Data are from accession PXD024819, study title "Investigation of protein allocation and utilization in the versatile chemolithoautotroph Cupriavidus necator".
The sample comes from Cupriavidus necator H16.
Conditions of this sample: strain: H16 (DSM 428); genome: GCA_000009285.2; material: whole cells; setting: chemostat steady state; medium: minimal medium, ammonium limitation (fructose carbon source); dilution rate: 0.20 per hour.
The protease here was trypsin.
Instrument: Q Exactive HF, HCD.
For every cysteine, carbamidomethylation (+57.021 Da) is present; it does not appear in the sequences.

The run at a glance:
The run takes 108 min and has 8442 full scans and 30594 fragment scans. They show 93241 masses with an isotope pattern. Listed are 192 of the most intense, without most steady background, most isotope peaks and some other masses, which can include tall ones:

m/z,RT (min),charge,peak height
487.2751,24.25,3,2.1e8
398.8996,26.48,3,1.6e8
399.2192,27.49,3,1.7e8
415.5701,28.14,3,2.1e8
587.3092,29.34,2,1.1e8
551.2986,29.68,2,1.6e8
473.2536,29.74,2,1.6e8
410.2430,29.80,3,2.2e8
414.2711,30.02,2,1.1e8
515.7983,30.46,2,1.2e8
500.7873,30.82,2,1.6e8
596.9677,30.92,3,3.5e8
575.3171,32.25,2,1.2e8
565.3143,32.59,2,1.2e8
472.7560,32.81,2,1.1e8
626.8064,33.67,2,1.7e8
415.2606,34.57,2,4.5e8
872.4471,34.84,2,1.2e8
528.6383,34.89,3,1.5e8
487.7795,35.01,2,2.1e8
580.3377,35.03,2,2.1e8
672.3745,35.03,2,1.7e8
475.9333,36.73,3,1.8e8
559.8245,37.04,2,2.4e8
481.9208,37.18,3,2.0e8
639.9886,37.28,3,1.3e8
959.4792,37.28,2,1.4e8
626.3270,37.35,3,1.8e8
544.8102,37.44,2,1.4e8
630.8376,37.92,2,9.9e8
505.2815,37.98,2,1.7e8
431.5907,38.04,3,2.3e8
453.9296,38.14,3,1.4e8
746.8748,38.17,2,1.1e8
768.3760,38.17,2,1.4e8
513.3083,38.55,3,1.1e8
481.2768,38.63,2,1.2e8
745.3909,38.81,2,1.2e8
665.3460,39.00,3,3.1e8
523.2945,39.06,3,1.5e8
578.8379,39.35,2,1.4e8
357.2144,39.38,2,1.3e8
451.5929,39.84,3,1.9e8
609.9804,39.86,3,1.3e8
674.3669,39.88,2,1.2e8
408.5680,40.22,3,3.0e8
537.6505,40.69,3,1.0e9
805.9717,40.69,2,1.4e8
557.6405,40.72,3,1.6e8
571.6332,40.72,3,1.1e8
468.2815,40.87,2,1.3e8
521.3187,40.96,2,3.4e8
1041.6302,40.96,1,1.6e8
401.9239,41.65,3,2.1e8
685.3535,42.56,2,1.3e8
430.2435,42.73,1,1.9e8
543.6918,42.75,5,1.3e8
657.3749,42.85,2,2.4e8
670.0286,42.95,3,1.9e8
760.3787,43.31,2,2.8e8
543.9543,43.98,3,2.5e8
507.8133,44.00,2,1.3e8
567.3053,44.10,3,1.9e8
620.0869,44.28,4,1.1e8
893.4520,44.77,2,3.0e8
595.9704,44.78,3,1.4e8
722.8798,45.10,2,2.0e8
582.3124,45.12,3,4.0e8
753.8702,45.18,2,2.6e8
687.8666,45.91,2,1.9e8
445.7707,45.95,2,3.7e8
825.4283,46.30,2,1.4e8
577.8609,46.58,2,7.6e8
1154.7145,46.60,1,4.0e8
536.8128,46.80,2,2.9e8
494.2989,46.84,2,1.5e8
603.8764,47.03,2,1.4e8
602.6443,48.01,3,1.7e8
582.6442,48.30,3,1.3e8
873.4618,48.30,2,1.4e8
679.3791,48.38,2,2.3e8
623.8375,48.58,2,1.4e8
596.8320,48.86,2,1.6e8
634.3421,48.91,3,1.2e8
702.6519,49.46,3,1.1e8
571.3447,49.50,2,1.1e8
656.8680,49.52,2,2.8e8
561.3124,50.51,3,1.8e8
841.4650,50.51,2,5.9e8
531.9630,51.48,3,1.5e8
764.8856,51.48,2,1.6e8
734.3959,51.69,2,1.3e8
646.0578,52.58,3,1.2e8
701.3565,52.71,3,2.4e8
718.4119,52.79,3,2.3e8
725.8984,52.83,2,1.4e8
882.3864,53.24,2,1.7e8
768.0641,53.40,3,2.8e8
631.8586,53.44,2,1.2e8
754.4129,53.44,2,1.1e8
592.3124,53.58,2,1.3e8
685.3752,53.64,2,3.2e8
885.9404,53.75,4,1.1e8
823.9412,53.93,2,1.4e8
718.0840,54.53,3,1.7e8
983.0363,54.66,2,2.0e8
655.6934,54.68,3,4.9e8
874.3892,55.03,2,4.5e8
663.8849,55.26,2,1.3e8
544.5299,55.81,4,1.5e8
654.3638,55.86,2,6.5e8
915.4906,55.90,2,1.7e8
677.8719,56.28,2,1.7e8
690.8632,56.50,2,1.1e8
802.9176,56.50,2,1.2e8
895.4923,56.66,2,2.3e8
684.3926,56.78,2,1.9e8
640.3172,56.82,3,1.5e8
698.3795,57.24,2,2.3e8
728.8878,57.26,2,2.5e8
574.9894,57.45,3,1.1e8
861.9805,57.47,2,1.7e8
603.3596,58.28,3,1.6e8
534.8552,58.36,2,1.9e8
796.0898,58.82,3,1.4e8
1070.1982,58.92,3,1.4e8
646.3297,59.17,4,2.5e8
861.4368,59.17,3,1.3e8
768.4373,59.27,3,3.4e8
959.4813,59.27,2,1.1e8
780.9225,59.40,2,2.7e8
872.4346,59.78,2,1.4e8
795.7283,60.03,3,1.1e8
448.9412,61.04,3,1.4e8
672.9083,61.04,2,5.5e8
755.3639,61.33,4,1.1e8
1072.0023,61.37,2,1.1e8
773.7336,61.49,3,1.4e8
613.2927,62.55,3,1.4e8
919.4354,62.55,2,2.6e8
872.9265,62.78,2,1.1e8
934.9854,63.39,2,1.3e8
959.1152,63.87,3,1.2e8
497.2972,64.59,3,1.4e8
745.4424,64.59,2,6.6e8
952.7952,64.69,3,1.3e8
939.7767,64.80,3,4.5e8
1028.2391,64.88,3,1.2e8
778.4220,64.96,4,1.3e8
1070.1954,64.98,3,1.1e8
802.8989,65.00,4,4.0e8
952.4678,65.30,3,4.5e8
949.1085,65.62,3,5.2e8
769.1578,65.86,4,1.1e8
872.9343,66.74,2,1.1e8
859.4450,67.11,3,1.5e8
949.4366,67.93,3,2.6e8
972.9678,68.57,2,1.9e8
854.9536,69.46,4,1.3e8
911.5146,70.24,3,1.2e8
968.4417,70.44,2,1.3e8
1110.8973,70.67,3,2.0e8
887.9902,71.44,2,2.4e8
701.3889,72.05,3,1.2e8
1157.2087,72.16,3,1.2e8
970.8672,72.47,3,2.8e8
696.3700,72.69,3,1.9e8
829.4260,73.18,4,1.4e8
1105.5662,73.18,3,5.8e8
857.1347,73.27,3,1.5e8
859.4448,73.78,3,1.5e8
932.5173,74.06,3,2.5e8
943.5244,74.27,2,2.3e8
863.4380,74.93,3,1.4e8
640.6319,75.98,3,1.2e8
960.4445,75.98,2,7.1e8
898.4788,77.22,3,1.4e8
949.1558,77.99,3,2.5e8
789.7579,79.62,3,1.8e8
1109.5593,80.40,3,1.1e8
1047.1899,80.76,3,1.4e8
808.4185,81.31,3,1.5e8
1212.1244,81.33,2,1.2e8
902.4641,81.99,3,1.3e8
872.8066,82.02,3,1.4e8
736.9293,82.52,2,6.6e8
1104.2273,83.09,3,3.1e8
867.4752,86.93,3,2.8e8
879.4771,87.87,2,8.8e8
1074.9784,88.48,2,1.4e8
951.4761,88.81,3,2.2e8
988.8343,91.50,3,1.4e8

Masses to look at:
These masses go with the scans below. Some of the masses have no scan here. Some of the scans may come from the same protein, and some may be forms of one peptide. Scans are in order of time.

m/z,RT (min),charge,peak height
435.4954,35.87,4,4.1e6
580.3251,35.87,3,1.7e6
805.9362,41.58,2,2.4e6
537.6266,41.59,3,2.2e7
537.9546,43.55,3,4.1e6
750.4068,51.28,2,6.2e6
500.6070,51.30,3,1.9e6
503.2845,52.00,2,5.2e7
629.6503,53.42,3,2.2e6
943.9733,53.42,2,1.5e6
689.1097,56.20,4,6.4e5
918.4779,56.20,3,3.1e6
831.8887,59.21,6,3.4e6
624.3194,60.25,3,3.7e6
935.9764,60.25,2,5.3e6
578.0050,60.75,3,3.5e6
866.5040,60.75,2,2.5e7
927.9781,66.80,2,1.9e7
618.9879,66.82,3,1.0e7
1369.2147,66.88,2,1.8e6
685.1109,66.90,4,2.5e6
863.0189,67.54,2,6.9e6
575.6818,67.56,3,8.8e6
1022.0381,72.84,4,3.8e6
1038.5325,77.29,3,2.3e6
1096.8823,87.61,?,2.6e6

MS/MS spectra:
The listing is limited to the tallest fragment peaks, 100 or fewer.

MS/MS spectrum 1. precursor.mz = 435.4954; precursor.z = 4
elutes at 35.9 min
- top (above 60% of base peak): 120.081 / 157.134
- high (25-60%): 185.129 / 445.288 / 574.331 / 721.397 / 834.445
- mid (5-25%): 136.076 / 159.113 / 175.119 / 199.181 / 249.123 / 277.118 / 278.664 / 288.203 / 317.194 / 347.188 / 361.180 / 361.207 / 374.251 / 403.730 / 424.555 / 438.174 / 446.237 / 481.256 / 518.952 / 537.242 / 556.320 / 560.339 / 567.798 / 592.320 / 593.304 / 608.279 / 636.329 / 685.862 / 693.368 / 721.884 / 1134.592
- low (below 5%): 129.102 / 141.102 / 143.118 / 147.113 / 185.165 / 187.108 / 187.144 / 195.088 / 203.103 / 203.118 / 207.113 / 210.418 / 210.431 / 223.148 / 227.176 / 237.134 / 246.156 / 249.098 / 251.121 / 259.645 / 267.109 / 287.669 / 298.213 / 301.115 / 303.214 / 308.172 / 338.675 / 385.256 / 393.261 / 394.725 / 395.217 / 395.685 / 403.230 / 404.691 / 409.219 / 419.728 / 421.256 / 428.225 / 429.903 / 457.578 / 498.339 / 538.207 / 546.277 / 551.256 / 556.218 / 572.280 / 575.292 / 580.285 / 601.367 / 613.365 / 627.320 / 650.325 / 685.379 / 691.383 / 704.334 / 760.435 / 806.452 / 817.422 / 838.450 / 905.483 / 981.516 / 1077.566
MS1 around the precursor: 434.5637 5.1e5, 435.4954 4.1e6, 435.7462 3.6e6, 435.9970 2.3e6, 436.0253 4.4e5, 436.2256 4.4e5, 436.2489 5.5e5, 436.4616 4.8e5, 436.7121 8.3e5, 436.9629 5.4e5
Peptide matches: {"ALLAVHGNEIFEAARK": "almost certain"}
Source protein: Homoserine dehydrogenase (thrA, Q0K9F8)
Assignments: {"F immonium": 120.081, "y1-H2O": 129.102, "y1": 147.113, "a2": 157.134, "b2": 185.129, "HG internal": 195.088, "LL-CO internal": 199.181, "y4^2": 223.148, "LL internal": 227.176, "VH internal": 237.134, "FE-CO internal": 249.123, "FE internal": 277.118, "y5-H2O^2": 278.664, "y5^2": 287.669, "b3": 298.213, "GNE internal": 301.115, "y2": 303.214, "AVH internal": 308.172, "y6^2": 361.207, "y3": 374.251, "LAVH internal": 421.256, "y11^3": 424.555, "EAAR internal": 428.225, "HGNE internal": 438.174, "y4": 445.288, "y12^3": 457.578, "y13^3": 481.256, "y14^3": 518.952, "y5-H2O": 556.320, "y10^2": 567.798, "y5": 574.331, "y11-H2O^2": 627.320, "y11^2": 636.329, "y12^2": 685.862, "y6": 721.397, "b9": 905.483, "y9": 1077.566, "y10": 1134.592}

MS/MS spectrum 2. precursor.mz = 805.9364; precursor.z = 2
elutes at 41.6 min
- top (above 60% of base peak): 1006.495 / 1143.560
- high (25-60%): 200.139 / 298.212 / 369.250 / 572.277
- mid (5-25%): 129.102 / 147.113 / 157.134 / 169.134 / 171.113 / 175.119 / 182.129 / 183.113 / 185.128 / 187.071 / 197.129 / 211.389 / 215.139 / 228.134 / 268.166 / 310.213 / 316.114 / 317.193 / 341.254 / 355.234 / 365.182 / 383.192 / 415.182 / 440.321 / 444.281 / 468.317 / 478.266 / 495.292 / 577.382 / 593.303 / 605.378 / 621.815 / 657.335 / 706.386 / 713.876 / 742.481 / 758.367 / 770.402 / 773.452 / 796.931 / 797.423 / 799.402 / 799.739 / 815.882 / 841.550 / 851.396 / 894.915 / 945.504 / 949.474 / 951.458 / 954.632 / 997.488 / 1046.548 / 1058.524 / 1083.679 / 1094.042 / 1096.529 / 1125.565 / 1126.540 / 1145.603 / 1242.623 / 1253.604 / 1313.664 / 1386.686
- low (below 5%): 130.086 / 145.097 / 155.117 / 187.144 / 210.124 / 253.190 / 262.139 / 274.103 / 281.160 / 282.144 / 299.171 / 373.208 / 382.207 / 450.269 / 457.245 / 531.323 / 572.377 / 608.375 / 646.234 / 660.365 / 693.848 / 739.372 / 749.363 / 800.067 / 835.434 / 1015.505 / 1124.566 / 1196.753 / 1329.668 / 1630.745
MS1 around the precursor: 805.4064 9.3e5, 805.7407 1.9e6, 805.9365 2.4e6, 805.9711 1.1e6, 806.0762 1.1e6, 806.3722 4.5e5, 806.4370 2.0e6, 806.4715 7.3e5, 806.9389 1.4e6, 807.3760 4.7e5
Against scan 1, this peptide measures about 128.09 Da lighter. Shared peaks include scan 1's b2 and b3. Moved by the same mass: scan 1's y2 to 175.119 (y1 here), y4 to 317.193 (y3 here), y6 to 593.303 (y5 here), y9 to 949.474 (y8 here), y10 to 1006.495 (y9 here).
Peptide matches: {"ALLAVHGNEIFEAAR": "almost certain"}
Source protein: Homoserine dehydrogenase (thrA, Q0K9F8)
Assignments: {"a2": 157.134, "AV internal": 171.113, "y1": 175.119, "b2": 185.128, "b3": 298.212, "y3": 317.193, "a4": 341.254, "b4": 369.250, "a5": 440.321, "b5": 468.317, "y10^2": 572.277, "a6": 577.382, "y5": 593.303, "b6": 605.378, "y11^2": 621.815, "y12^2": 657.335, "y6": 706.386, "y13^2": 713.876, "p-H2O^2": 796.931, "p-NH3^2": 797.423, "y7": 835.434, "y8": 949.474, "y9": 1006.495, "y10": 1143.560, "y11": 1242.623, "y12": 1313.664}
Another precursor seems to contribute: VGEEIEIVGIKPTVK [z=2] - y1 147.113, b4 415.182, y4 444.281, y5 572.377, y7 742.481, y8 841.550, y9 954.632, y10 1083.679

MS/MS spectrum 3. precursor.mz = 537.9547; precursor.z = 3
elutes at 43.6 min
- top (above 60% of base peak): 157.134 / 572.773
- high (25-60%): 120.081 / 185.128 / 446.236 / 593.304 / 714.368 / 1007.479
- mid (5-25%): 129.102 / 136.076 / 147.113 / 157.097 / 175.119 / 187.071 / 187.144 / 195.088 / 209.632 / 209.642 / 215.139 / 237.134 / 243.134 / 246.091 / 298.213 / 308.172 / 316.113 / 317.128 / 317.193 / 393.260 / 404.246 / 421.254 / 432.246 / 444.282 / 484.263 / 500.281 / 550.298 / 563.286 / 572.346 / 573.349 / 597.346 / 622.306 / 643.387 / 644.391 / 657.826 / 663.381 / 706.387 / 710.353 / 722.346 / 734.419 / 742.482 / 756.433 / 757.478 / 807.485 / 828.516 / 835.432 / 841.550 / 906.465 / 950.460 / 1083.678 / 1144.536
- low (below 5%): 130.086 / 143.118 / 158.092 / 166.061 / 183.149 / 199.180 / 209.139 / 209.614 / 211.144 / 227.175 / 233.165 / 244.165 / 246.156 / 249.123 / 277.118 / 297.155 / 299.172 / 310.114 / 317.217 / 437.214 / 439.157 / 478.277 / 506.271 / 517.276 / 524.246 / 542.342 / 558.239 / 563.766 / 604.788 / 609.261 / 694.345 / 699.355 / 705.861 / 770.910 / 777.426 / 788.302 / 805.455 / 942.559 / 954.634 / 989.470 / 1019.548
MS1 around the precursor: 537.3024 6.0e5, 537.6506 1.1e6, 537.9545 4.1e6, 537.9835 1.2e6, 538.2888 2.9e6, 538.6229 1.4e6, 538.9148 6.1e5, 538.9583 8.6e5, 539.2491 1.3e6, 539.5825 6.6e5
Against scan 2, this peptide measures about 0.98 Da heavier. Recurring here: that scan's b2, b3, y1, y3, y5, y6 and y7. Shifted by that mass, divided by the ion's charge: that scan's y8 to 950.460, y9 to 1007.479, y10 to 1144.536, y10^2 to 572.773, y11^2 to 622.306.
Peptide matches: {"ALLAVHGN(deam)EIFEAAR": "almost certain"}
Source protein: Homoserine dehydrogenase (thrA, Q0K9F8)
Assignments: {"F immonium": 120.081, "a2": 157.134, "y1-NH3": 158.092, "y1": 175.119, "b2": 185.128, "HG internal": 195.088, "LL-CO internal": 199.180, "VH-CO internal": 209.139, "EI-CO internal": 215.139, "LL internal": 227.175, "VH internal": 237.134, "EI internal": 243.134, "y2": 246.156, "FE-CO internal": 249.123, "FE internal": 277.118, "y5^2": 297.155, "b3": 298.213, "AVH internal": 308.172, "HGN(deam) internal": 310.114, "y3": 317.193, "LAVH internal": 421.254, "HGN(deam)E internal": 439.157, "y4": 446.236, "y10-H2O^2": 563.766, "y10^2": 572.773, "y5": 593.304, "y11^2": 622.306, "b7-H2O": 644.391, "y12^2": 657.826, "y13-NH3^2": 705.861, "y6": 706.387, "y13^2": 714.368, "y14^2": 770.910, "b8": 777.426, "y7": 835.432, "b9": 906.465, "y8": 950.460, "y9-H2O": 989.470, "y9": 1007.479, "b10": 1019.548, "y10": 1144.536}

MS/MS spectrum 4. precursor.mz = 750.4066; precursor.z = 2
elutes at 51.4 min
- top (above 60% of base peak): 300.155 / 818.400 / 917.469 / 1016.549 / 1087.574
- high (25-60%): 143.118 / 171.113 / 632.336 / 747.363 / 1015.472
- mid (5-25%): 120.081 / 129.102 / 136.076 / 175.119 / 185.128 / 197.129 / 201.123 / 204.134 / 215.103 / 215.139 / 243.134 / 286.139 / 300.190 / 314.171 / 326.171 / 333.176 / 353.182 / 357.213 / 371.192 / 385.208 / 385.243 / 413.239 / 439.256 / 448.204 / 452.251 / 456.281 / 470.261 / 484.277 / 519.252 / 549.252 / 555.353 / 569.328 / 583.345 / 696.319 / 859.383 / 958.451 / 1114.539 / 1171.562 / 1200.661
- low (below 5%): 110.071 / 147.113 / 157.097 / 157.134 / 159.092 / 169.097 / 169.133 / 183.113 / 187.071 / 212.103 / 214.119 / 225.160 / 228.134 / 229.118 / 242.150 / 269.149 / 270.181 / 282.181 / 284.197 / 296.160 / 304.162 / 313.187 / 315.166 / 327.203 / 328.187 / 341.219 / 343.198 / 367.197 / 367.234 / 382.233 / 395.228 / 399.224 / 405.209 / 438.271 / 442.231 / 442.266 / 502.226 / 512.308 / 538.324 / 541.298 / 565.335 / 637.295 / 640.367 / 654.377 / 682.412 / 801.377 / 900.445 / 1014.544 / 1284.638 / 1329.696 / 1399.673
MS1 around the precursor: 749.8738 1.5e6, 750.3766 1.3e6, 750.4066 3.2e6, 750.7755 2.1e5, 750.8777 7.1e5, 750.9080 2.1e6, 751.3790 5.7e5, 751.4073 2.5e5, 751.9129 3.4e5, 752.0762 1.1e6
Peptide matches: {"GIEIAVVADLNTER": "almost certain"}
Source protein: Homoserine dehydrogenase (thrA, Q0K9F8)
Assignments: {"a2": 143.118, "IA-CO internal": 157.134, "b2": 171.113, "y1": 175.119, "IA internal": 185.128, "AD internal": 187.071, "DL-CO internal": 201.123, "IE-CO internal": 215.139, "LN internal": 228.134, "DL internal": 229.118, "IE internal": 243.134, "AVV internal": 270.181, "IAV internal": 284.197, "VAD internal": 286.139, "EIA-H2O internal": 296.160, "b3": 300.155, "y2": 304.162, "EIA internal": 314.171, "AVVA internal": 341.219, "VVAD internal": 385.208, "a4": 385.243, "b4-H2O": 395.228, "VADL internal": 399.224, "y3": 405.209, "b4": 413.239, "a5": 456.281, "b5": 484.277, "y4-NH3": 502.226, "y4": 519.252, "a6": 555.353, "b6-H2O": 565.335, "b6": 583.345, "y5": 632.336, "b7": 682.412, "y6": 747.363, "y7-NH3": 801.377, "y7": 818.400, "y8-NH3": 900.445, "y8": 917.469, "y10": 1087.574, "y11": 1200.661, "y12": 1329.696}

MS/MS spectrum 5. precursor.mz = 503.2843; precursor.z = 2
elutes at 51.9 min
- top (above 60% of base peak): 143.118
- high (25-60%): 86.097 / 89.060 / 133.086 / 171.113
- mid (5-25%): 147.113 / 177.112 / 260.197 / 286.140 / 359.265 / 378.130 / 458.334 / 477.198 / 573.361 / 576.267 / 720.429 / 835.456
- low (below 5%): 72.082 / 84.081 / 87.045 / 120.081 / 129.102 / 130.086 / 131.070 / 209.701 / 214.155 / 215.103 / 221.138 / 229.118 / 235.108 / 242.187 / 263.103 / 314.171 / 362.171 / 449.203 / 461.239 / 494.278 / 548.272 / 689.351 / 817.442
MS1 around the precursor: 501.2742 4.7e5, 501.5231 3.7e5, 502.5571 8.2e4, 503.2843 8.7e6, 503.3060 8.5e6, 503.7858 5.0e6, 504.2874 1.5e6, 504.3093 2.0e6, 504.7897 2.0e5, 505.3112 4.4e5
Peptide matches: {"GLDFDVVLK": "almost certain"}
Source protein: Homoserine dehydrogenase (thrA, Q0K9F8)
Assignments: {"V immonium": 72.082, "K-NH3 immonium": 84.081, "L/I immonium": 86.097, "F immonium": 120.081, "y1-H2O": 129.102, "y1-NH3": 130.086, "a2": 143.118, "y1": 147.113, "b2": 171.113, "DV internal": 215.103, "LD internal": 229.118, "DF-CO internal": 235.108, "y2-H2O": 242.187, "y2": 260.197, "DF internal": 263.103, "b3": 286.140, "DVV internal": 314.171, "y3": 359.265, "FDV internal": 362.171, "DFD internal": 378.130, "y4": 458.334, "FDVV internal": 461.239, "DFDV internal": 477.198, "p-H2O^2": 494.278, "y5": 573.361, "y6": 720.429, "y7-H2O": 817.442, "y7": 835.456}

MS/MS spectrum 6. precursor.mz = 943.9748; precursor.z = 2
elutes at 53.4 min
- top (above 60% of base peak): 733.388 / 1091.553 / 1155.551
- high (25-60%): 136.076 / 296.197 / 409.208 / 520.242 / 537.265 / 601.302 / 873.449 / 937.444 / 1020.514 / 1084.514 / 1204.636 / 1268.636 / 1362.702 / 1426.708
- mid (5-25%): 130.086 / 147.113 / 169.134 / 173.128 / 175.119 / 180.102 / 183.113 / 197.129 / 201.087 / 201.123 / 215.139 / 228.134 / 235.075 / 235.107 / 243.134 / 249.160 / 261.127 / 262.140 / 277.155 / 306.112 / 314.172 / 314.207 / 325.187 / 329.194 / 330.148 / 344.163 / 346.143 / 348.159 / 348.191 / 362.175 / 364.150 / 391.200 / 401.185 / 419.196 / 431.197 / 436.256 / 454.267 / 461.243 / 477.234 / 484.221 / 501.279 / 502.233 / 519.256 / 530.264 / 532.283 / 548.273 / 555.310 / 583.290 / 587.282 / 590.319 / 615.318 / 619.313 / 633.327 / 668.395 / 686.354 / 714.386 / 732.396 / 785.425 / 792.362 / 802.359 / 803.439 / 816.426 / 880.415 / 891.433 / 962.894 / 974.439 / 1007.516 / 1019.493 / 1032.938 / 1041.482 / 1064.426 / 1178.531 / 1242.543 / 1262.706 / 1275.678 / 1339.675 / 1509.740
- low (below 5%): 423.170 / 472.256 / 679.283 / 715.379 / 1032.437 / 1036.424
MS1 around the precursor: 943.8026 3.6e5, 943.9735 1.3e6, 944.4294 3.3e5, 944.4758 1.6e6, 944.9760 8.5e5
Peptide matches: {"VTLM(ox)SAIAFGM(ox)PVQFDK": "almost certain"}
Source protein: Homoserine dehydrogenase (thrA, Q0K9F8)
Assignments: {"y1-NH3": 130.086, "y1": 147.113, "PV-CO internal": 169.134, "a2": 173.128, "b2-H2O": 183.113, "PV internal": 197.129, "b2": 201.123, "TL internal": 215.139, "VQ internal": 228.134, "M(ox)S internal": 235.075, "LM(ox) internal": 261.127, "y2": 262.140, "b3-H2O": 296.197, "M(ox)SA internal": 306.112, "b3": 314.207, "PVQ internal": 325.187, "LM(ox)S-H2O internal": 330.148, "M(ox)PV internal": 344.163, "LM(ox)S internal": 348.159, "TLM(ox) internal": 362.175, "y3-H2O": 391.200, "GM(ox)PV internal": 401.185, "y3": 409.208, "LM(ox)SA internal": 419.196, "AFGM(ox) internal": 423.170, "b4": 461.243, "PVQF internal": 472.256, "y4-H2O": 519.256, "y4-NH3": 520.242, "b5-H2O": 530.264, "y4": 537.265, "b5": 548.273, "b6-CH4SO": 555.310, "PVQFD internal": 587.282, "b6-H2O": 601.302, "b6": 619.313, "b7-CH4SO": 668.395, "b7-H2O": 714.386, "y6-H2O": 715.379, "b7": 732.396, "y6": 733.388, "b8-H2O": 785.425, "b8": 803.439, "y7-CH4SO": 816.426, "y8-CH4SO": 873.449, "y7": 880.415, "y8": 937.444, "b10": 1007.516, "y9-CH4SO": 1020.514, "y9": 1084.514, "y10-CH4SO": 1091.553, "y10": 1155.551, "y11-CH4SO": 1204.636, "y11": 1268.636, "y12-CH4SO": 1275.678, "y12": 1339.675, "y13-CH4SO": 1362.702, "y13": 1426.708, "y14-CH4SO": 1509.740}

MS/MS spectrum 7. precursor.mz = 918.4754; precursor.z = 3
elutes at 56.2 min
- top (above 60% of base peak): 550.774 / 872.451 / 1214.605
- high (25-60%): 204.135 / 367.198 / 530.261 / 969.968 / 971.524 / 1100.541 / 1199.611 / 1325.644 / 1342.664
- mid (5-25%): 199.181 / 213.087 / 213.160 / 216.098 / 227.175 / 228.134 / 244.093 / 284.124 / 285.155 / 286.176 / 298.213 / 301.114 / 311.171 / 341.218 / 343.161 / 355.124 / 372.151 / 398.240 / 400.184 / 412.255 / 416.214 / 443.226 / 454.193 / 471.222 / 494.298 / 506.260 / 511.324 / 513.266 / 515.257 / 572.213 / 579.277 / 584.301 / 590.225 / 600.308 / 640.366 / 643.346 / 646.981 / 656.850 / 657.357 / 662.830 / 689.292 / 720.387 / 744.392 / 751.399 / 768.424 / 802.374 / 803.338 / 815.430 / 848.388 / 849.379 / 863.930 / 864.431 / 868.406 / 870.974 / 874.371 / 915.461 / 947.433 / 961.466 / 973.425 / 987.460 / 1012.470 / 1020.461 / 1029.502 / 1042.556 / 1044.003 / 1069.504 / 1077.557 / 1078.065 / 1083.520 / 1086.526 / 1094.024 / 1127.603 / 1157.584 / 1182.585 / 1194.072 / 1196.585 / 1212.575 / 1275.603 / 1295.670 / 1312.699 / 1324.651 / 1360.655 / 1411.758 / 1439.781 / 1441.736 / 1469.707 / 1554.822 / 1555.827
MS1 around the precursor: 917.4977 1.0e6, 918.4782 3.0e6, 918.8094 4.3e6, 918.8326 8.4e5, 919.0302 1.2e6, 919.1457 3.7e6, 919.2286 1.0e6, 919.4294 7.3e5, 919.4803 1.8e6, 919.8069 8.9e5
Peptide matches: {"LIANVEGAM(ox)NAVLVQGDAVGATLYYGK": "almost certain"}
Source protein: Homoserine dehydrogenase (thrA, Q0K9F8)
Assignments: {"a2": 199.181, "y2": 204.135, "VL internal": 213.160, "b2": 227.175, "VQ internal": 228.134, "GDA internal": 244.093, "ANV internal": 285.155, "ATL internal": 286.176, "b3": 298.213, "QGD internal": 301.114, "LVQ internal": 341.218, "NVE internal": 343.161, "y3": 367.198, "QGDA internal": 372.151, "IANV internal": 398.240, "NVEG internal": 400.184, "b4": 412.255, "b5-NH3": 494.298, "b5": 511.324, "y10-NH3^2": 513.266, "y4": 530.261, "b6": 640.366, "y5": 643.346, "y13-H2O^2": 662.830, "y6": 744.392, "b8-NH3": 751.399, "b8": 768.424, "y7": 815.430, "y8": 872.451, "b9": 915.461, "y9": 971.524, "b10-NH3": 1012.470, "b10": 1029.502, "y10": 1042.556, "b11-NH3": 1083.520, "b11": 1100.541, "y11": 1157.584, "b12-NH3": 1182.585, "y12-H2O": 1196.585, "b12": 1199.611, "y12": 1214.605, "b13-NH3": 1295.670, "b13": 1312.699, "y13-H2O": 1324.651, "y13-NH3": 1325.644, "y13": 1342.664, "b14": 1411.758, "y14": 1441.736, "y15": 1554.822, "y15 M+1": 1555.827}

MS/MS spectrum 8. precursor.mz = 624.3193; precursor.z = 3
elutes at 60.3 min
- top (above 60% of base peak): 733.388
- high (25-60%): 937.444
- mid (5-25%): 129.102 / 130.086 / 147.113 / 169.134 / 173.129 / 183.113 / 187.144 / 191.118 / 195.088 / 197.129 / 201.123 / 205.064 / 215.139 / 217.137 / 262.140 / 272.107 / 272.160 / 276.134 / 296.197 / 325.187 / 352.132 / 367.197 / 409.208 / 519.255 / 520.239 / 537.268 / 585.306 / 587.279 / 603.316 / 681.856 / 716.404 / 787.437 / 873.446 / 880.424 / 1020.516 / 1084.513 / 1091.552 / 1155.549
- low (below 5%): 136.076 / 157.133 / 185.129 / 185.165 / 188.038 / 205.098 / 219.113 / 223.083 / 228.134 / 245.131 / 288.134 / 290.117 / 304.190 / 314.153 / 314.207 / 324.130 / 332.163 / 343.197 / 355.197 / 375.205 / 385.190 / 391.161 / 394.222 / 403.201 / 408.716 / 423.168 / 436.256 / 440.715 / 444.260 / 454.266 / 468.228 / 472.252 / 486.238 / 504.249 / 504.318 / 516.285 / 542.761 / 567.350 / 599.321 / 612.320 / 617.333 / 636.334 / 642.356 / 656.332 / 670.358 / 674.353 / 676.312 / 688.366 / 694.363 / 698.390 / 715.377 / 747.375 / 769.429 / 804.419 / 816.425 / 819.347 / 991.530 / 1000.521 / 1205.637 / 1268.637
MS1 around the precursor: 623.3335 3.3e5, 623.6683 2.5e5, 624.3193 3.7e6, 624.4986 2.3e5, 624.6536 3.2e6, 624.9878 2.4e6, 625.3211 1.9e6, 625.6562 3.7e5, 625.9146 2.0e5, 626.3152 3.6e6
Relative to scan 6, the neutral mass is about 16.00 Da lighter. The peaks in common include that scan's y3, y4, y6, y7, y8, y9, y10 and y11. Shifted by that mass: that scan's b6 to 603.316, b7 to 716.404, b8 to 787.437, b10 to 991.530.
Peptide matches: {"VTLMSAIAFGM(ox)PVQFDK": "almost certain"}
Source protein: Homoserine dehydrogenase (thrA, Q0K9F8)
Assignments: {"y1-H2O": 129.102, "y1-NH3": 130.086, "y1": 147.113, "AI-CO internal": 157.133, "PV-CO internal": 169.134, "a2": 173.129, "b2-H2O": 183.113, "AI internal": 185.129, "TL-CO internal": 187.144, "AF-CO internal": 191.118, "PV internal": 197.129, "b2": 201.123, "GM(ox) internal": 205.064, "FG internal": 205.098, "TL internal": 215.139, "LM-CO internal": 217.137, "AF internal": 219.113, "VQ internal": 228.134, "LM internal": 245.131, "y2": 262.140, "MSA-H2O internal": 272.107, "SAI internal": 272.160, "QF internal": 276.134, "MSA internal": 290.117, "b3-H2O": 296.197, "LMS-H2O internal": 314.153, "b3": 314.207, "PVQ internal": 325.187, "LMS internal": 332.163, "SAIA internal": 343.197, "FGM(ox) internal": 352.132, "y6^2": 367.197, "VQF internal": 375.205, "QFD internal": 391.161, "LMSA internal": 403.201, "y7-CH4SO^2": 408.716, "y3": 409.208, "AFGM(ox) internal": 423.168, "y7^2": 440.715, "PVQF internal": 472.252, "y4-H2O": 519.255, "y4-NH3": 520.239, "y4": 537.268, "y9^2": 542.761, "b6-H2O": 585.306, "PVQFD internal": 587.279, "b6": 603.316, "y5": 636.334, "b7-H2O": 698.390, "y6-H2O": 715.377, "b7": 716.404, "y6": 733.388, "b8-H2O": 769.429, "b8": 787.437, "y7-CH4SO": 816.425, "y8-CH4SO": 873.446, "y7": 880.424, "y8": 937.444, "b10": 991.530, "y9-CH4SO": 1020.516, "y9": 1084.513, "y10-CH4SO": 1091.552, "y10": 1155.549, "y11": 1268.637}

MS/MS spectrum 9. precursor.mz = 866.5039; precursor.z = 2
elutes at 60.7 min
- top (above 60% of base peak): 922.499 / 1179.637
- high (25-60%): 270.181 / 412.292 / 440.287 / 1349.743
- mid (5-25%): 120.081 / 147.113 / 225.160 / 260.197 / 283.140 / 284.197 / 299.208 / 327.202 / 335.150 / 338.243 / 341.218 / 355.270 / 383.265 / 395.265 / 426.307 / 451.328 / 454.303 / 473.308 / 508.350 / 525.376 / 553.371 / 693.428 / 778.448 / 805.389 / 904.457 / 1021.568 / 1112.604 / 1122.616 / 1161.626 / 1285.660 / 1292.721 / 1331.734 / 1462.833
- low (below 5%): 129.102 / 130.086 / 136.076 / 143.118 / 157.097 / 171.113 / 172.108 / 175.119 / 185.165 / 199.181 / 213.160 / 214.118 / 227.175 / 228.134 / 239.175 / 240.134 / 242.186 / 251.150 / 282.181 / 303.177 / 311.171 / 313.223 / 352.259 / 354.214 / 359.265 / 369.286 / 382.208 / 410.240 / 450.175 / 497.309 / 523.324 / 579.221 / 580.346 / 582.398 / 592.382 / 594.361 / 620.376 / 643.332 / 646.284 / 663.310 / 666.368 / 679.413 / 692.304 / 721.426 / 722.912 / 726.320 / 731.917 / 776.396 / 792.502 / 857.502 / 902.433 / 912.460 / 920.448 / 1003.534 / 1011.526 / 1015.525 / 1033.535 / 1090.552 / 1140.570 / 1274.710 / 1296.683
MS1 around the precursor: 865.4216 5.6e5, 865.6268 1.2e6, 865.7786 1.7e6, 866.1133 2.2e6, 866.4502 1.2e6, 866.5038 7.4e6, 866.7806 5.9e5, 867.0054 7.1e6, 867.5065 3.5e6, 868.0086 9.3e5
Peptide matches: {"VGLLGIGTVGSGTFNVLK": "almost certain"}
Source protein: Homoserine dehydrogenase (thrA, Q0K9F8)
Assignments: {"F immonium": 120.081, "a2": 129.102, "y1-NH3": 130.086, "GL-CO internal": 143.118, "y1": 147.113, "b2": 157.097, "GL internal": 171.113, "VL-CO internal": 185.165, "LL-CO internal": 199.181, "VL internal": 213.160, "NV internal": 214.118, "LL internal": 227.175, "GIG internal": 228.134, "a3": 242.186, "y2": 260.197, "b3": 270.181, "GLL internal": 284.197, "NVL internal": 327.202, "GLLG internal": 341.218, "a4": 355.270, "y3": 359.265, "b4": 383.265, "a5": 412.292, "b5": 440.287, "y4": 473.308, "a6": 525.376, "b6": 553.371, "b7-H2O": 592.382, "y5": 620.376, "y14-H2O^2": 666.368, "b8-H2O": 693.428, "y6": 721.426, "y15-H2O^2": 722.912, "y15^2": 731.917, "y7": 778.448, "b9-H2O": 792.502, "p-H2O^2": 857.502, "y9": 922.499, "y10": 1021.568, "y11": 1122.616, "y12-H2O": 1161.626, "y12": 1179.637, "y13-H2O": 1274.710, "y13": 1292.721, "y14-H2O": 1331.734, "y14": 1349.743, "y15": 1462.833}

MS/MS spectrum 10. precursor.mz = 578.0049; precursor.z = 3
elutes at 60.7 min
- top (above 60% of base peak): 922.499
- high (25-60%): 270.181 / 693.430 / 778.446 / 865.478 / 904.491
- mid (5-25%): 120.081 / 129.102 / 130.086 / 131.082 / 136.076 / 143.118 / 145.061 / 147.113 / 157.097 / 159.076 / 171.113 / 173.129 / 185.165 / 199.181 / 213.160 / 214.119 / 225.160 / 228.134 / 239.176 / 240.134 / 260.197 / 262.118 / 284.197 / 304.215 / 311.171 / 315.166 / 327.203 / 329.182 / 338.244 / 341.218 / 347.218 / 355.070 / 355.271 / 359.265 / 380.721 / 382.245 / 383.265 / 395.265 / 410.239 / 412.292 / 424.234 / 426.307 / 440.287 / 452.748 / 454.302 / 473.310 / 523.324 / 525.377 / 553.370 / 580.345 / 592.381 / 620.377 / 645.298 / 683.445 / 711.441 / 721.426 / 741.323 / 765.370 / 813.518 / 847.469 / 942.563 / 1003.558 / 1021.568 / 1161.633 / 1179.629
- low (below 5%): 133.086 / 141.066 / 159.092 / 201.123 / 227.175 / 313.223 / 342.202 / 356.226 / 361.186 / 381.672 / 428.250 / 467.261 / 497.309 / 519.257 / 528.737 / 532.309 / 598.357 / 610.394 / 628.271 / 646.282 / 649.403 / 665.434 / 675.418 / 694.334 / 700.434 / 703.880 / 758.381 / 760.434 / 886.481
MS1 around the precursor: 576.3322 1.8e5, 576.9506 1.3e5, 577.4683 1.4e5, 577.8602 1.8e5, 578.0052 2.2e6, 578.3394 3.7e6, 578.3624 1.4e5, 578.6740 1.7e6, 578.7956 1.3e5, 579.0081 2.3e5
The same neutral mass as scan 9, at another charge and at about the same time. Recurring here: scan 9's y3, y4, y5, y6, y7, y9, y10 and y12.
Peptide matches: {"VGLLGIGTVGSGTFNVLK": "almost certain"}
Source protein: Homoserine dehydrogenase (thrA, Q0K9F8)
Assignments: {"F immonium": 120.081, "a2": 129.102, "y1-NH3": 130.086, "GT-CO internal": 131.082, "GT-H2O internal": 141.066, "GL-CO internal": 143.118, "GS internal": 145.061, "y1": 147.113, "b2": 157.097, "GT internal": 159.076, "GL internal": 171.113, "TV-CO internal": 173.129, "VL-CO internal": 185.165, "LL-CO internal": 199.181, "TV internal": 201.123, "VL internal": 213.160, "NV internal": 214.119, "LL internal": 227.175, "GIG internal": 228.134, "y2": 260.197, "FN internal": 262.118, "b3": 270.181, "GLL internal": 284.197, "GTVG internal": 315.166, "NVL internal": 327.203, "GIGT internal": 329.182, "GLLG internal": 341.218, "a4": 355.271, "y3": 359.265, "FNV internal": 361.186, "y7-H2O^2": 380.721, "b4": 383.265, "a5": 412.292, "y8-H2O^2": 424.234, "b5": 440.287, "y9-H2O^2": 452.748, "y4": 473.310, "a6": 525.377, "b6": 553.370, "b7-H2O": 592.381, "b7": 610.394, "y5": 620.377, "a8": 683.445, "b8-H2O": 693.430, "b8": 711.441, "y6": 721.426, "y7-H2O": 760.434, "y7": 778.446, "y8-H2O": 847.469, "y8": 865.478, "y9-H2O": 904.491, "y9": 922.499, "y10-H2O": 1003.558, "y10": 1021.568, "y12-H2O": 1161.633, "y12": 1179.629}

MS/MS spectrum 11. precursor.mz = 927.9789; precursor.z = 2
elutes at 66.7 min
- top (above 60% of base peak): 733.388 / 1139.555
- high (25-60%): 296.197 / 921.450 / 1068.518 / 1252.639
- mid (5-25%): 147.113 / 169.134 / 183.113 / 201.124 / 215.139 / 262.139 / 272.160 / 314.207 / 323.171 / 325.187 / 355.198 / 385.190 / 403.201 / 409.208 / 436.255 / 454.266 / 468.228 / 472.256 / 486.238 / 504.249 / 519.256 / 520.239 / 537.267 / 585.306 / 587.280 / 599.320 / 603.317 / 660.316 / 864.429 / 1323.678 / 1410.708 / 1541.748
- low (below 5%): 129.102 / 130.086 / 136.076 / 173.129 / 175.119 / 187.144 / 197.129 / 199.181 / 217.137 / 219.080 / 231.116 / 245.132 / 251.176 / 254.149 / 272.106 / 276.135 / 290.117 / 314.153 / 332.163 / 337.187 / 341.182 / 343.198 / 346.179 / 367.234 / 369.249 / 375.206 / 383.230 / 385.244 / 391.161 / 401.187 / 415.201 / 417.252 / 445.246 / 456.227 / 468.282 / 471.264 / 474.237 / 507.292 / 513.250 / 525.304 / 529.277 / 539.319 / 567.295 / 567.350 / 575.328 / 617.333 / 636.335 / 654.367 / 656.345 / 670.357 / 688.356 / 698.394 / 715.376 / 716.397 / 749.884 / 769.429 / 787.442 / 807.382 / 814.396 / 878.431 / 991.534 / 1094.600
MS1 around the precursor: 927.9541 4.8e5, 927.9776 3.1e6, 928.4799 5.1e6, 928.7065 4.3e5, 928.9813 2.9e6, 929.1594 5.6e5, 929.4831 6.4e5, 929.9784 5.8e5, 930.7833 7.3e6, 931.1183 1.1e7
Compared with scan 8, this peptide measures about 15.99 Da lighter. The peaks in common include that scan's b8, b10, y1, y2, y3, y4, y5 and y6. Moved by the same mass: scan 8's y7 to 864.429, y8 to 921.450, y9 to 1068.518, y10 to 1139.555, y11 to 1252.639.
Peptide matches: {"VTLMSAIAFGMPVQFDK": "almost certain"}
Source protein: Homoserine dehydrogenase (thrA, Q0K9F8)
Assignments: {"y1-H2O": 129.102, "y1-NH3": 130.086, "y1": 147.113, "PV-CO internal": 169.134, "a2": 173.129, "b2-H2O": 183.113, "TL-CO internal": 187.144, "PV internal": 197.129, "b2": 201.124, "TL internal": 215.139, "LM-CO internal": 217.137, "MS internal": 219.080, "LM internal": 245.132, "SAI-H2O internal": 254.149, "y2": 262.139, "MSA-H2O internal": 272.106, "SAI internal": 272.160, "QF internal": 276.135, "MSA internal": 290.117, "b3-H2O": 296.197, "LMS-H2O internal": 314.153, "b3": 314.207, "PVQ internal": 325.187, "LMS internal": 332.163, "SAIA internal": 343.198, "TLM internal": 346.179, "VQF internal": 375.206, "GMPV internal": 385.190, "QFD internal": 391.161, "LMSA internal": 403.201, "y3": 409.208, "a4": 417.252, "b4": 445.246, "MPVQ internal": 456.227, "PVQF internal": 472.256, "y4-H2O": 519.256, "y4-NH3": 520.239, "y4": 537.267, "b6-H2O": 585.306, "PVQFD internal": 587.280, "b6": 603.317, "y5": 636.335, "b7-H2O": 698.394, "y6-H2O": 715.376, "b7": 716.397, "y6": 733.388, "b8-H2O": 769.429, "b8": 787.442, "y7": 864.429, "y8": 921.450, "b10": 991.534, "y9": 1068.518, "y10": 1139.555, "y11": 1252.639, "y12": 1323.678, "y13": 1410.708, "y14": 1541.748}

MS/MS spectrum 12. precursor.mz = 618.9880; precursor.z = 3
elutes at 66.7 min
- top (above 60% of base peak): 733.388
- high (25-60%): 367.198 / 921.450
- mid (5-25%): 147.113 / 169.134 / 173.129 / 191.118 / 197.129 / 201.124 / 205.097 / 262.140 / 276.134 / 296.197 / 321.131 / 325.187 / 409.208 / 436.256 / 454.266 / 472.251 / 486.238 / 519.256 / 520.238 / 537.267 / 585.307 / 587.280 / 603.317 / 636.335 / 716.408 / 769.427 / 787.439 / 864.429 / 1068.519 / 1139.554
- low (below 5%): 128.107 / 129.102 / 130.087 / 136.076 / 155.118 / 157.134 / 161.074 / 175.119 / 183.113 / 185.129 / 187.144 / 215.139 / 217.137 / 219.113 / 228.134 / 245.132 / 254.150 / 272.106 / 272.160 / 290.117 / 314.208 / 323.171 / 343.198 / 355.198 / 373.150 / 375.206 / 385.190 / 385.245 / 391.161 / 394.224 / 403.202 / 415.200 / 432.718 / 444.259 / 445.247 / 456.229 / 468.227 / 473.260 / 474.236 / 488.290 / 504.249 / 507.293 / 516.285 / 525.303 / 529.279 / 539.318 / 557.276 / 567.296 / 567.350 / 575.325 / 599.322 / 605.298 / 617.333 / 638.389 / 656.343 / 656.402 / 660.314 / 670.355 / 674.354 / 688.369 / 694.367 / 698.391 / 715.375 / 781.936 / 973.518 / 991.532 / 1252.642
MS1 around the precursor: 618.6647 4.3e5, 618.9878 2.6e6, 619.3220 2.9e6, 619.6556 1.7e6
The same neutral mass as scan 11, in a different charge state and at about the same time. Shared peaks include scan 11's y4, y5, y6, y7, y8, y9, y10 and y11.
Peptide matches: {"VTLMSAIAFGMPVQFDK": "almost certain"}
Source protein: Homoserine dehydrogenase (thrA, Q0K9F8)
Assignments: {"y1-H2O": 129.102, "y1-NH3": 130.087, "y1": 147.113, "AI-CO internal": 157.134, "PV-CO internal": 169.134, "a2": 173.129, "b2-H2O": 183.113, "AI internal": 185.129, "TL-CO internal": 187.144, "AF-CO internal": 191.118, "PV internal": 197.129, "b2": 201.124, "FG internal": 205.097, "TL internal": 215.139, "LM-CO internal": 217.137, "AF internal": 219.113, "VQ internal": 228.134, "LM internal": 245.132, "SAI-H2O internal": 254.150, "y2": 262.140, "MSA-H2O internal": 272.106, "SAI internal": 272.160, "QF internal": 276.134, "MSA internal": 290.117, "b3-H2O": 296.197, "b3": 314.208, "PVQ internal": 325.187, "SAIA internal": 343.198, "y6^2": 367.198, "VQF internal": 375.206, "GMPV internal": 385.190, "QFD internal": 391.161, "LMSA internal": 403.202, "y3": 409.208, "y7^2": 432.718, "b4": 445.247, "MPVQ internal": 456.229, "y4-H2O": 519.256, "y4-NH3": 520.238, "y4": 537.267, "a6": 575.325, "b6-H2O": 585.307, "PVQFD internal": 587.280, "b6": 603.317, "y5": 636.335, "b7-H2O": 698.391, "y6-H2O": 715.375, "b7": 716.408, "y6": 733.388, "b8-H2O": 769.427, "b8": 787.439, "y7": 864.429, "y8": 921.450, "b10-H2O": 973.518, "b10": 991.532, "y9": 1068.519, "y10": 1139.554, "y11": 1252.642}

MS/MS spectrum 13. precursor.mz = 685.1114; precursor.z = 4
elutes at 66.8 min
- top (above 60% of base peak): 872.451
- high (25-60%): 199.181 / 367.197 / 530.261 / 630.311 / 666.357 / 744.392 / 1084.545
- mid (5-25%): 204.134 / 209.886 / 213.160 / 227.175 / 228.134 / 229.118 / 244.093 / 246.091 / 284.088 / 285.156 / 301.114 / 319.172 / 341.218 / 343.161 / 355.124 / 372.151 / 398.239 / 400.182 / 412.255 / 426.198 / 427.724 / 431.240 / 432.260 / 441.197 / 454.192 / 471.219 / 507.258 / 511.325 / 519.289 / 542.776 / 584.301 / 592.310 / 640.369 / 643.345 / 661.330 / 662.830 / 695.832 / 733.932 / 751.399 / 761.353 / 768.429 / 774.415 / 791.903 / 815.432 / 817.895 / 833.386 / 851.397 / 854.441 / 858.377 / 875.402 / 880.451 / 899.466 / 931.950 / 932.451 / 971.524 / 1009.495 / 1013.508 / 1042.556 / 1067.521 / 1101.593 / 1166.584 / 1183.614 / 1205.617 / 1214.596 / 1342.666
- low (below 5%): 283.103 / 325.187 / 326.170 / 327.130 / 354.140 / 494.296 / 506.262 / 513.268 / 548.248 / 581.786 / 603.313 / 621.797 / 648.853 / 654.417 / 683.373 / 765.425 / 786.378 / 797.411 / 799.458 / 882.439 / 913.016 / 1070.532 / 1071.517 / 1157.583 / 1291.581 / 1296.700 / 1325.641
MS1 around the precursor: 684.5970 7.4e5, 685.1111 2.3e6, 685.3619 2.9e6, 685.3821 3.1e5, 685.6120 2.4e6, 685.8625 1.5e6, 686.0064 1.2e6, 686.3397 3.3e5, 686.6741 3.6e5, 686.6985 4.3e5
Against scan 7, the neutral mass is about 15.99 Da lighter. The peaks in common include scan 7's y6, y7, y8, y9, y10, y11, y12 and y13. Moved by the same mass: that scan's b9 to 899.466, b10 to 1013.508, b11 to 1084.545, b12 to 1183.614, b13 to 1296.700.
Peptide matches: {"LIANVEGAMNAVLVQGDAVGATLYYGK": "almost certain"}
Source protein: Homoserine dehydrogenase (thrA, Q0K9F8)
Assignments: {"a2": 199.181, "y2": 204.134, "VL internal": 213.160, "b2": 227.175, "VQ internal": 228.134, "VE internal": 229.118, "GDA internal": 244.093, "MN internal": 246.091, "ANV internal": 285.156, "QGD internal": 301.114, "LVQ internal": 341.218, "NVE internal": 343.161, "y3": 367.197, "QGDA internal": 372.151, "IANV internal": 398.239, "NVEG internal": 400.182, "b4": 412.255, "y8-H2O^2": 427.724, "b5-NH3": 494.296, "b5": 511.325, "y10-NH3^2": 513.268, "y4": 530.261, "b6": 640.369, "y5": 643.345, "y13-H2O^2": 662.830, "y6": 744.392, "b8-NH3": 751.399, "b8": 768.429, "y7": 815.432, "y8-H2O": 854.441, "y8": 872.451, "b9-NH3": 882.439, "b9": 899.466, "y9": 971.524, "b10": 1013.508, "y10": 1042.556, "b11-NH3": 1067.521, "b11": 1084.545, "y11": 1157.583, "b12-NH3": 1166.584, "b12": 1183.614, "y12": 1214.596, "b13": 1296.700, "y13-NH3": 1325.641, "y13": 1342.666}

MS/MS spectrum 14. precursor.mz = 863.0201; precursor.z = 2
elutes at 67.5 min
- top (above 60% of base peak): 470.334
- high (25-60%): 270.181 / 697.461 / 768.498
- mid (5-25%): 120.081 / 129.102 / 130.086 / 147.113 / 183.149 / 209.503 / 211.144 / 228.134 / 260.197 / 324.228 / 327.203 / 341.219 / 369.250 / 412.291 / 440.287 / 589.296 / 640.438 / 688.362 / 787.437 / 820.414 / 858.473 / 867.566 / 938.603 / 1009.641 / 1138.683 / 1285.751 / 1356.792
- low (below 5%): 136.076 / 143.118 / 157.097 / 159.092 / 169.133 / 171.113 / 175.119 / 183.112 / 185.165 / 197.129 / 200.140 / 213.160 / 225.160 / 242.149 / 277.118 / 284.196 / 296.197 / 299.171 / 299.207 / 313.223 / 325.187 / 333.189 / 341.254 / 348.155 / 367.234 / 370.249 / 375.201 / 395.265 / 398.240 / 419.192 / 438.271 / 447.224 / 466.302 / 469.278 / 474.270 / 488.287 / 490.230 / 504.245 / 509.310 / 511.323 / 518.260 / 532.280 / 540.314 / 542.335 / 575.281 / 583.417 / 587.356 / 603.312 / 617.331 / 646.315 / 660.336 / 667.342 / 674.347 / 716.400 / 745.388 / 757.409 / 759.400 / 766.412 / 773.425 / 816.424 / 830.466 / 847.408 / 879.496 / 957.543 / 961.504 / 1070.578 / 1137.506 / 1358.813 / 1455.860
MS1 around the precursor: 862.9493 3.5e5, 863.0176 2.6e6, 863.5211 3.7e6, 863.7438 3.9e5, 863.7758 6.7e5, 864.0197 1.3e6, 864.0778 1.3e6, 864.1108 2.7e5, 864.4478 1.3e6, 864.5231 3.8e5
Peptide matches: {"GVIVAFEAAVAGGIPIIK": "almost certain"}
Source protein: Homoserine dehydrogenase (thrA, Q0K9F8)
Assignments: {"F immonium": 120.081, "a2": 129.102, "y1-NH3": 130.086, "VA-CO internal": 143.118, "y1": 147.113, "b2": 157.097, "VA internal": 171.113, "IP-CO internal": 183.149, "VI-CO internal": 185.165, "IP internal": 211.144, "VI internal": 213.160, "VAG internal": 228.134, "AAV internal": 242.149, "y2": 260.197, "b3": 270.181, "FE internal": 277.118, "IVA internal": 284.196, "AVAG internal": 299.171, "IPI internal": 324.228, "GGIP internal": 325.187, "a4": 341.254, "AFE internal": 348.155, "b4": 369.250, "a5": 412.291, "AFEA internal": 419.192, "b5": 440.287, "VAFE internal": 447.224, "y4": 470.334, "y5": 583.417, "b6": 587.356, "y6": 640.438, "y7": 697.461, "b7": 716.400, "y8": 768.498, "b8": 787.437, "b9": 858.473, "y9": 867.566, "y10": 938.603, "b10": 957.543, "y11": 1009.641, "y12": 1138.683, "y13": 1285.751, "y14": 1356.792, "y15": 1455.860}

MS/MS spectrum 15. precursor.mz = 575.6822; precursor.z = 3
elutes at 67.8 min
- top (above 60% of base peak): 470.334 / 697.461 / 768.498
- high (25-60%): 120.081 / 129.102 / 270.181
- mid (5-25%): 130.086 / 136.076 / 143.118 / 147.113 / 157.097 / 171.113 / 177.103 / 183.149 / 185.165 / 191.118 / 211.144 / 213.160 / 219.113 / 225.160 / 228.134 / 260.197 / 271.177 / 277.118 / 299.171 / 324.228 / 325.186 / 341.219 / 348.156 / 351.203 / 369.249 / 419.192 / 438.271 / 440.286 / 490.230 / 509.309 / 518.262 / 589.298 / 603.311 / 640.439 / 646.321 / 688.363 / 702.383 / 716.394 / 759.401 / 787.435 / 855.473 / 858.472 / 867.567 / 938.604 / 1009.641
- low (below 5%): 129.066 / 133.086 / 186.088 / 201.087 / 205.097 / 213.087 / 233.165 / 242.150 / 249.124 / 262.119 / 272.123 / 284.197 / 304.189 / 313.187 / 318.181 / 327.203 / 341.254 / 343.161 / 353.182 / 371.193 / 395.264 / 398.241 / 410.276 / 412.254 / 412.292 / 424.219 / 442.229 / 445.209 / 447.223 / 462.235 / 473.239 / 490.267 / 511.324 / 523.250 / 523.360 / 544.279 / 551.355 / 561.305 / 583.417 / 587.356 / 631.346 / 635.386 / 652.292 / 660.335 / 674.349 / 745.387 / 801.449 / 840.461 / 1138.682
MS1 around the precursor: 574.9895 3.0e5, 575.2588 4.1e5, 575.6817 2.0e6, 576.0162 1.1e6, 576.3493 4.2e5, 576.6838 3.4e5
The same neutral mass as scan 14, at another charge and at about the same time. Recurring here: scan 14's y5, y6, y7, y8, y9, y10, y11 and y12.
Peptide matches: {"GVIVAFEAAVAGGIPIIK": "almost certain"}
Source protein: Homoserine dehydrogenase (thrA, Q0K9F8)
Assignments: {"F immonium": 120.081, "AG internal": 129.066, "a2": 129.102, "y1-NH3": 130.086, "VA-CO internal": 143.118, "y1": 147.113, "b2": 157.097, "VA internal": 171.113, "IP-CO internal": 183.149, "VI-CO internal": 185.165, "AGG internal": 186.088, "AF-CO internal": 191.118, "EA internal": 201.087, "IP internal": 211.144, "VI internal": 213.160, "AF internal": 219.113, "VAG internal": 228.134, "AAV internal": 242.150, "FE-CO internal": 249.124, "y2": 260.197, "b3": 270.181, "EAA internal": 272.123, "FE internal": 277.118, "IVA internal": 284.197, "AVAG internal": 299.171, "AAVA internal": 313.187, "VAF internal": 318.181, "IPI internal": 324.228, "GGIP internal": 325.186, "a4": 341.254, "AFE internal": 348.156, "b4": 369.249, "EAAV internal": 371.193, "a5": 412.292, "AFEA internal": 419.192, "b5": 440.286, "VAFE internal": 447.223, "y4": 470.334, "y5": 583.417, "b6": 587.356, "y6": 640.439, "y7": 697.461, "b7": 716.394, "y8": 768.498, "b8": 787.435, "b9-H2O": 840.461, "b9": 858.472, "y9": 867.567, "y10": 938.604, "y11": 1009.641, "y12": 1138.682}

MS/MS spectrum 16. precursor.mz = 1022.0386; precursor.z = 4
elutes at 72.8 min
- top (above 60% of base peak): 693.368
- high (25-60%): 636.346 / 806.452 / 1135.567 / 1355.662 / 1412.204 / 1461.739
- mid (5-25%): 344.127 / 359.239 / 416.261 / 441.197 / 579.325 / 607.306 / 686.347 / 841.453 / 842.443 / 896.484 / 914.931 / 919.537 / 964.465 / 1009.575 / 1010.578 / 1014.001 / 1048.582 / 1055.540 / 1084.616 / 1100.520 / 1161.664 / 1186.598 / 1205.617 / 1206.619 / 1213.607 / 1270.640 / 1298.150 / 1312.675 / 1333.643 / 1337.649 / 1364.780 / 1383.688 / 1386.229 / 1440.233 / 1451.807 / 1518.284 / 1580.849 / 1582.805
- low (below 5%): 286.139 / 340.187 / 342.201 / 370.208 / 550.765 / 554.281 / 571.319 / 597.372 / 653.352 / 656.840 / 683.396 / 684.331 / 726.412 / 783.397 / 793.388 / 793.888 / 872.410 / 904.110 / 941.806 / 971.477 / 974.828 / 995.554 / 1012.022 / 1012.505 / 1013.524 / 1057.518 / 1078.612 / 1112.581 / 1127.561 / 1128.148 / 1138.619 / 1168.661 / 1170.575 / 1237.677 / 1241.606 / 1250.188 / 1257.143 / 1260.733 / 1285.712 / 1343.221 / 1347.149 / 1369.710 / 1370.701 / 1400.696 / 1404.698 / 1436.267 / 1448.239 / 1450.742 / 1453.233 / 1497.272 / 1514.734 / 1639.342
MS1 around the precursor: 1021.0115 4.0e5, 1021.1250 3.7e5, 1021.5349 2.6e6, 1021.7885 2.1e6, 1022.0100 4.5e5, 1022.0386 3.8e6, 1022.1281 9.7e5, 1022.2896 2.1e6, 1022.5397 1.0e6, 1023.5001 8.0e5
Peptide matches: {"ARELTN(deam)GEVEIVSDANEVVSRPDIDIVIELIGGYGIAR picked at isotope +2": "highly likely"}
Source protein: Homoserine dehydrogenase (thrA, Q0K9F8)
Assignments: {"GEV internal": 286.139, "VEI internal": 342.201, "y3": 359.239, "y4": 416.261, "PDID internal": 441.197, "b10^2": 550.765, "PDIDI internal": 554.281, "b5": 571.319, "y5": 579.325, "b11^2": 607.306, "y6": 636.346, "PDIDIV internal": 653.352, "b12^2": 656.840, "b6": 686.347, "y7": 693.368, "b15^2": 793.388, "b15^2 M+1": 793.888, "y8": 806.452, "b8": 872.410, "b25^3": 904.110, "b17^2": 914.931, "y9": 919.537, "b26^3": 941.806, "b18^2": 964.465, "b9": 971.477, "b27^3": 974.828, "b19^2": 1014.001, "y10": 1048.582, "b29^3": 1055.540, "b20^2": 1057.518, "y20^2": 1078.612, "b10": 1100.520, "y21^2": 1128.148, "b21^2": 1135.567, "y11": 1161.664, "b11": 1213.607, "b23^2": 1241.606, "y12": 1260.733, "b24^2": 1298.150, "b12": 1312.675, "b25-NH3^2": 1347.149, "b25^2": 1355.662, "y26^2": 1386.229, "b26^2": 1412.204, "b27-NH3^2": 1453.233, "b27^2": 1461.739, "b14": 1514.734, "b28^2": 1518.284, "b29^2": 1582.805, "b30^2": 1639.342}

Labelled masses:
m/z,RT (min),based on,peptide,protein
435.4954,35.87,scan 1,ALLAVHGNEIFEAARK,thrA
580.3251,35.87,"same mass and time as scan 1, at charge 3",ALLAVHGNEIFEAARK,thrA
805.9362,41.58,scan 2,ALLAVHGNEIFEAAR,thrA
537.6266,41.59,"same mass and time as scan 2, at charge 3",ALLAVHGNEIFEAAR,thrA
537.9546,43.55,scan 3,ALLAVHGN(deam)EIFEAAR,thrA
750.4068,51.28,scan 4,GIEIAVVADLNTER,thrA
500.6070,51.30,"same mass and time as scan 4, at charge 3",GIEIAVVADLNTER,thrA
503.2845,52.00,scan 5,GLDFDVVLK,thrA
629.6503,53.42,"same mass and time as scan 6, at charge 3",VTLM(ox)SAIAFGM(ox)PVQFDK,thrA
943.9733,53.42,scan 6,VTLM(ox)SAIAFGM(ox)PVQFDK,thrA
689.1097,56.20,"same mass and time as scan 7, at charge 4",LIANVEGAM(ox)NAVLVQGDAVGATLYYGK,thrA
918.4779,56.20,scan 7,LIANVEGAM(ox)NAVLVQGDAVGATLYYGK,thrA
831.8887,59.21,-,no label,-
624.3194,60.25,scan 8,VTLMSAIAFGM(ox)PVQFDK,thrA
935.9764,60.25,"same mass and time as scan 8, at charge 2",VTLMSAIAFGM(ox)PVQFDK,thrA
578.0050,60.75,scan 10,VGLLGIGTVGSGTFNVLK,thrA
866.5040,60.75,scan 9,VGLLGIGTVGSGTFNVLK,thrA
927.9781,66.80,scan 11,VTLMSAIAFGMPVQFDK,thrA
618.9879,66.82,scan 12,VTLMSAIAFGMPVQFDK,thrA
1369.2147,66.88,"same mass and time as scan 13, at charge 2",LIANVEGAMNAVLVQGDAVGATLYYGK,thrA
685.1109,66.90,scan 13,LIANVEGAMNAVLVQGDAVGATLYYGK,thrA
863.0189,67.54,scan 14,GVIVAFEAAVAGGIPIIK,thrA
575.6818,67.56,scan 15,GVIVAFEAAVAGGIPIIK,thrA
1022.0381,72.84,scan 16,ARELTN(deam)GEVEIVSDANEVVSRPDIDIVIELIGGYGIAR picked at isotope +2,thrA
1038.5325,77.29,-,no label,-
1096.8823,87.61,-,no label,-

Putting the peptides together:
- Scans 1, 2, 3, 4, 5, 6, 7, 8, 9, 10, 11, 12, 13, 14, 15 and 16: 9 peptides of Homoserine dehydrogenase (thrA, Q0K9F8). These scans cover residues 6-23, 36-87, 106-121, 123-140, 173-181, 206-222 and 273-299 of its 436 residues.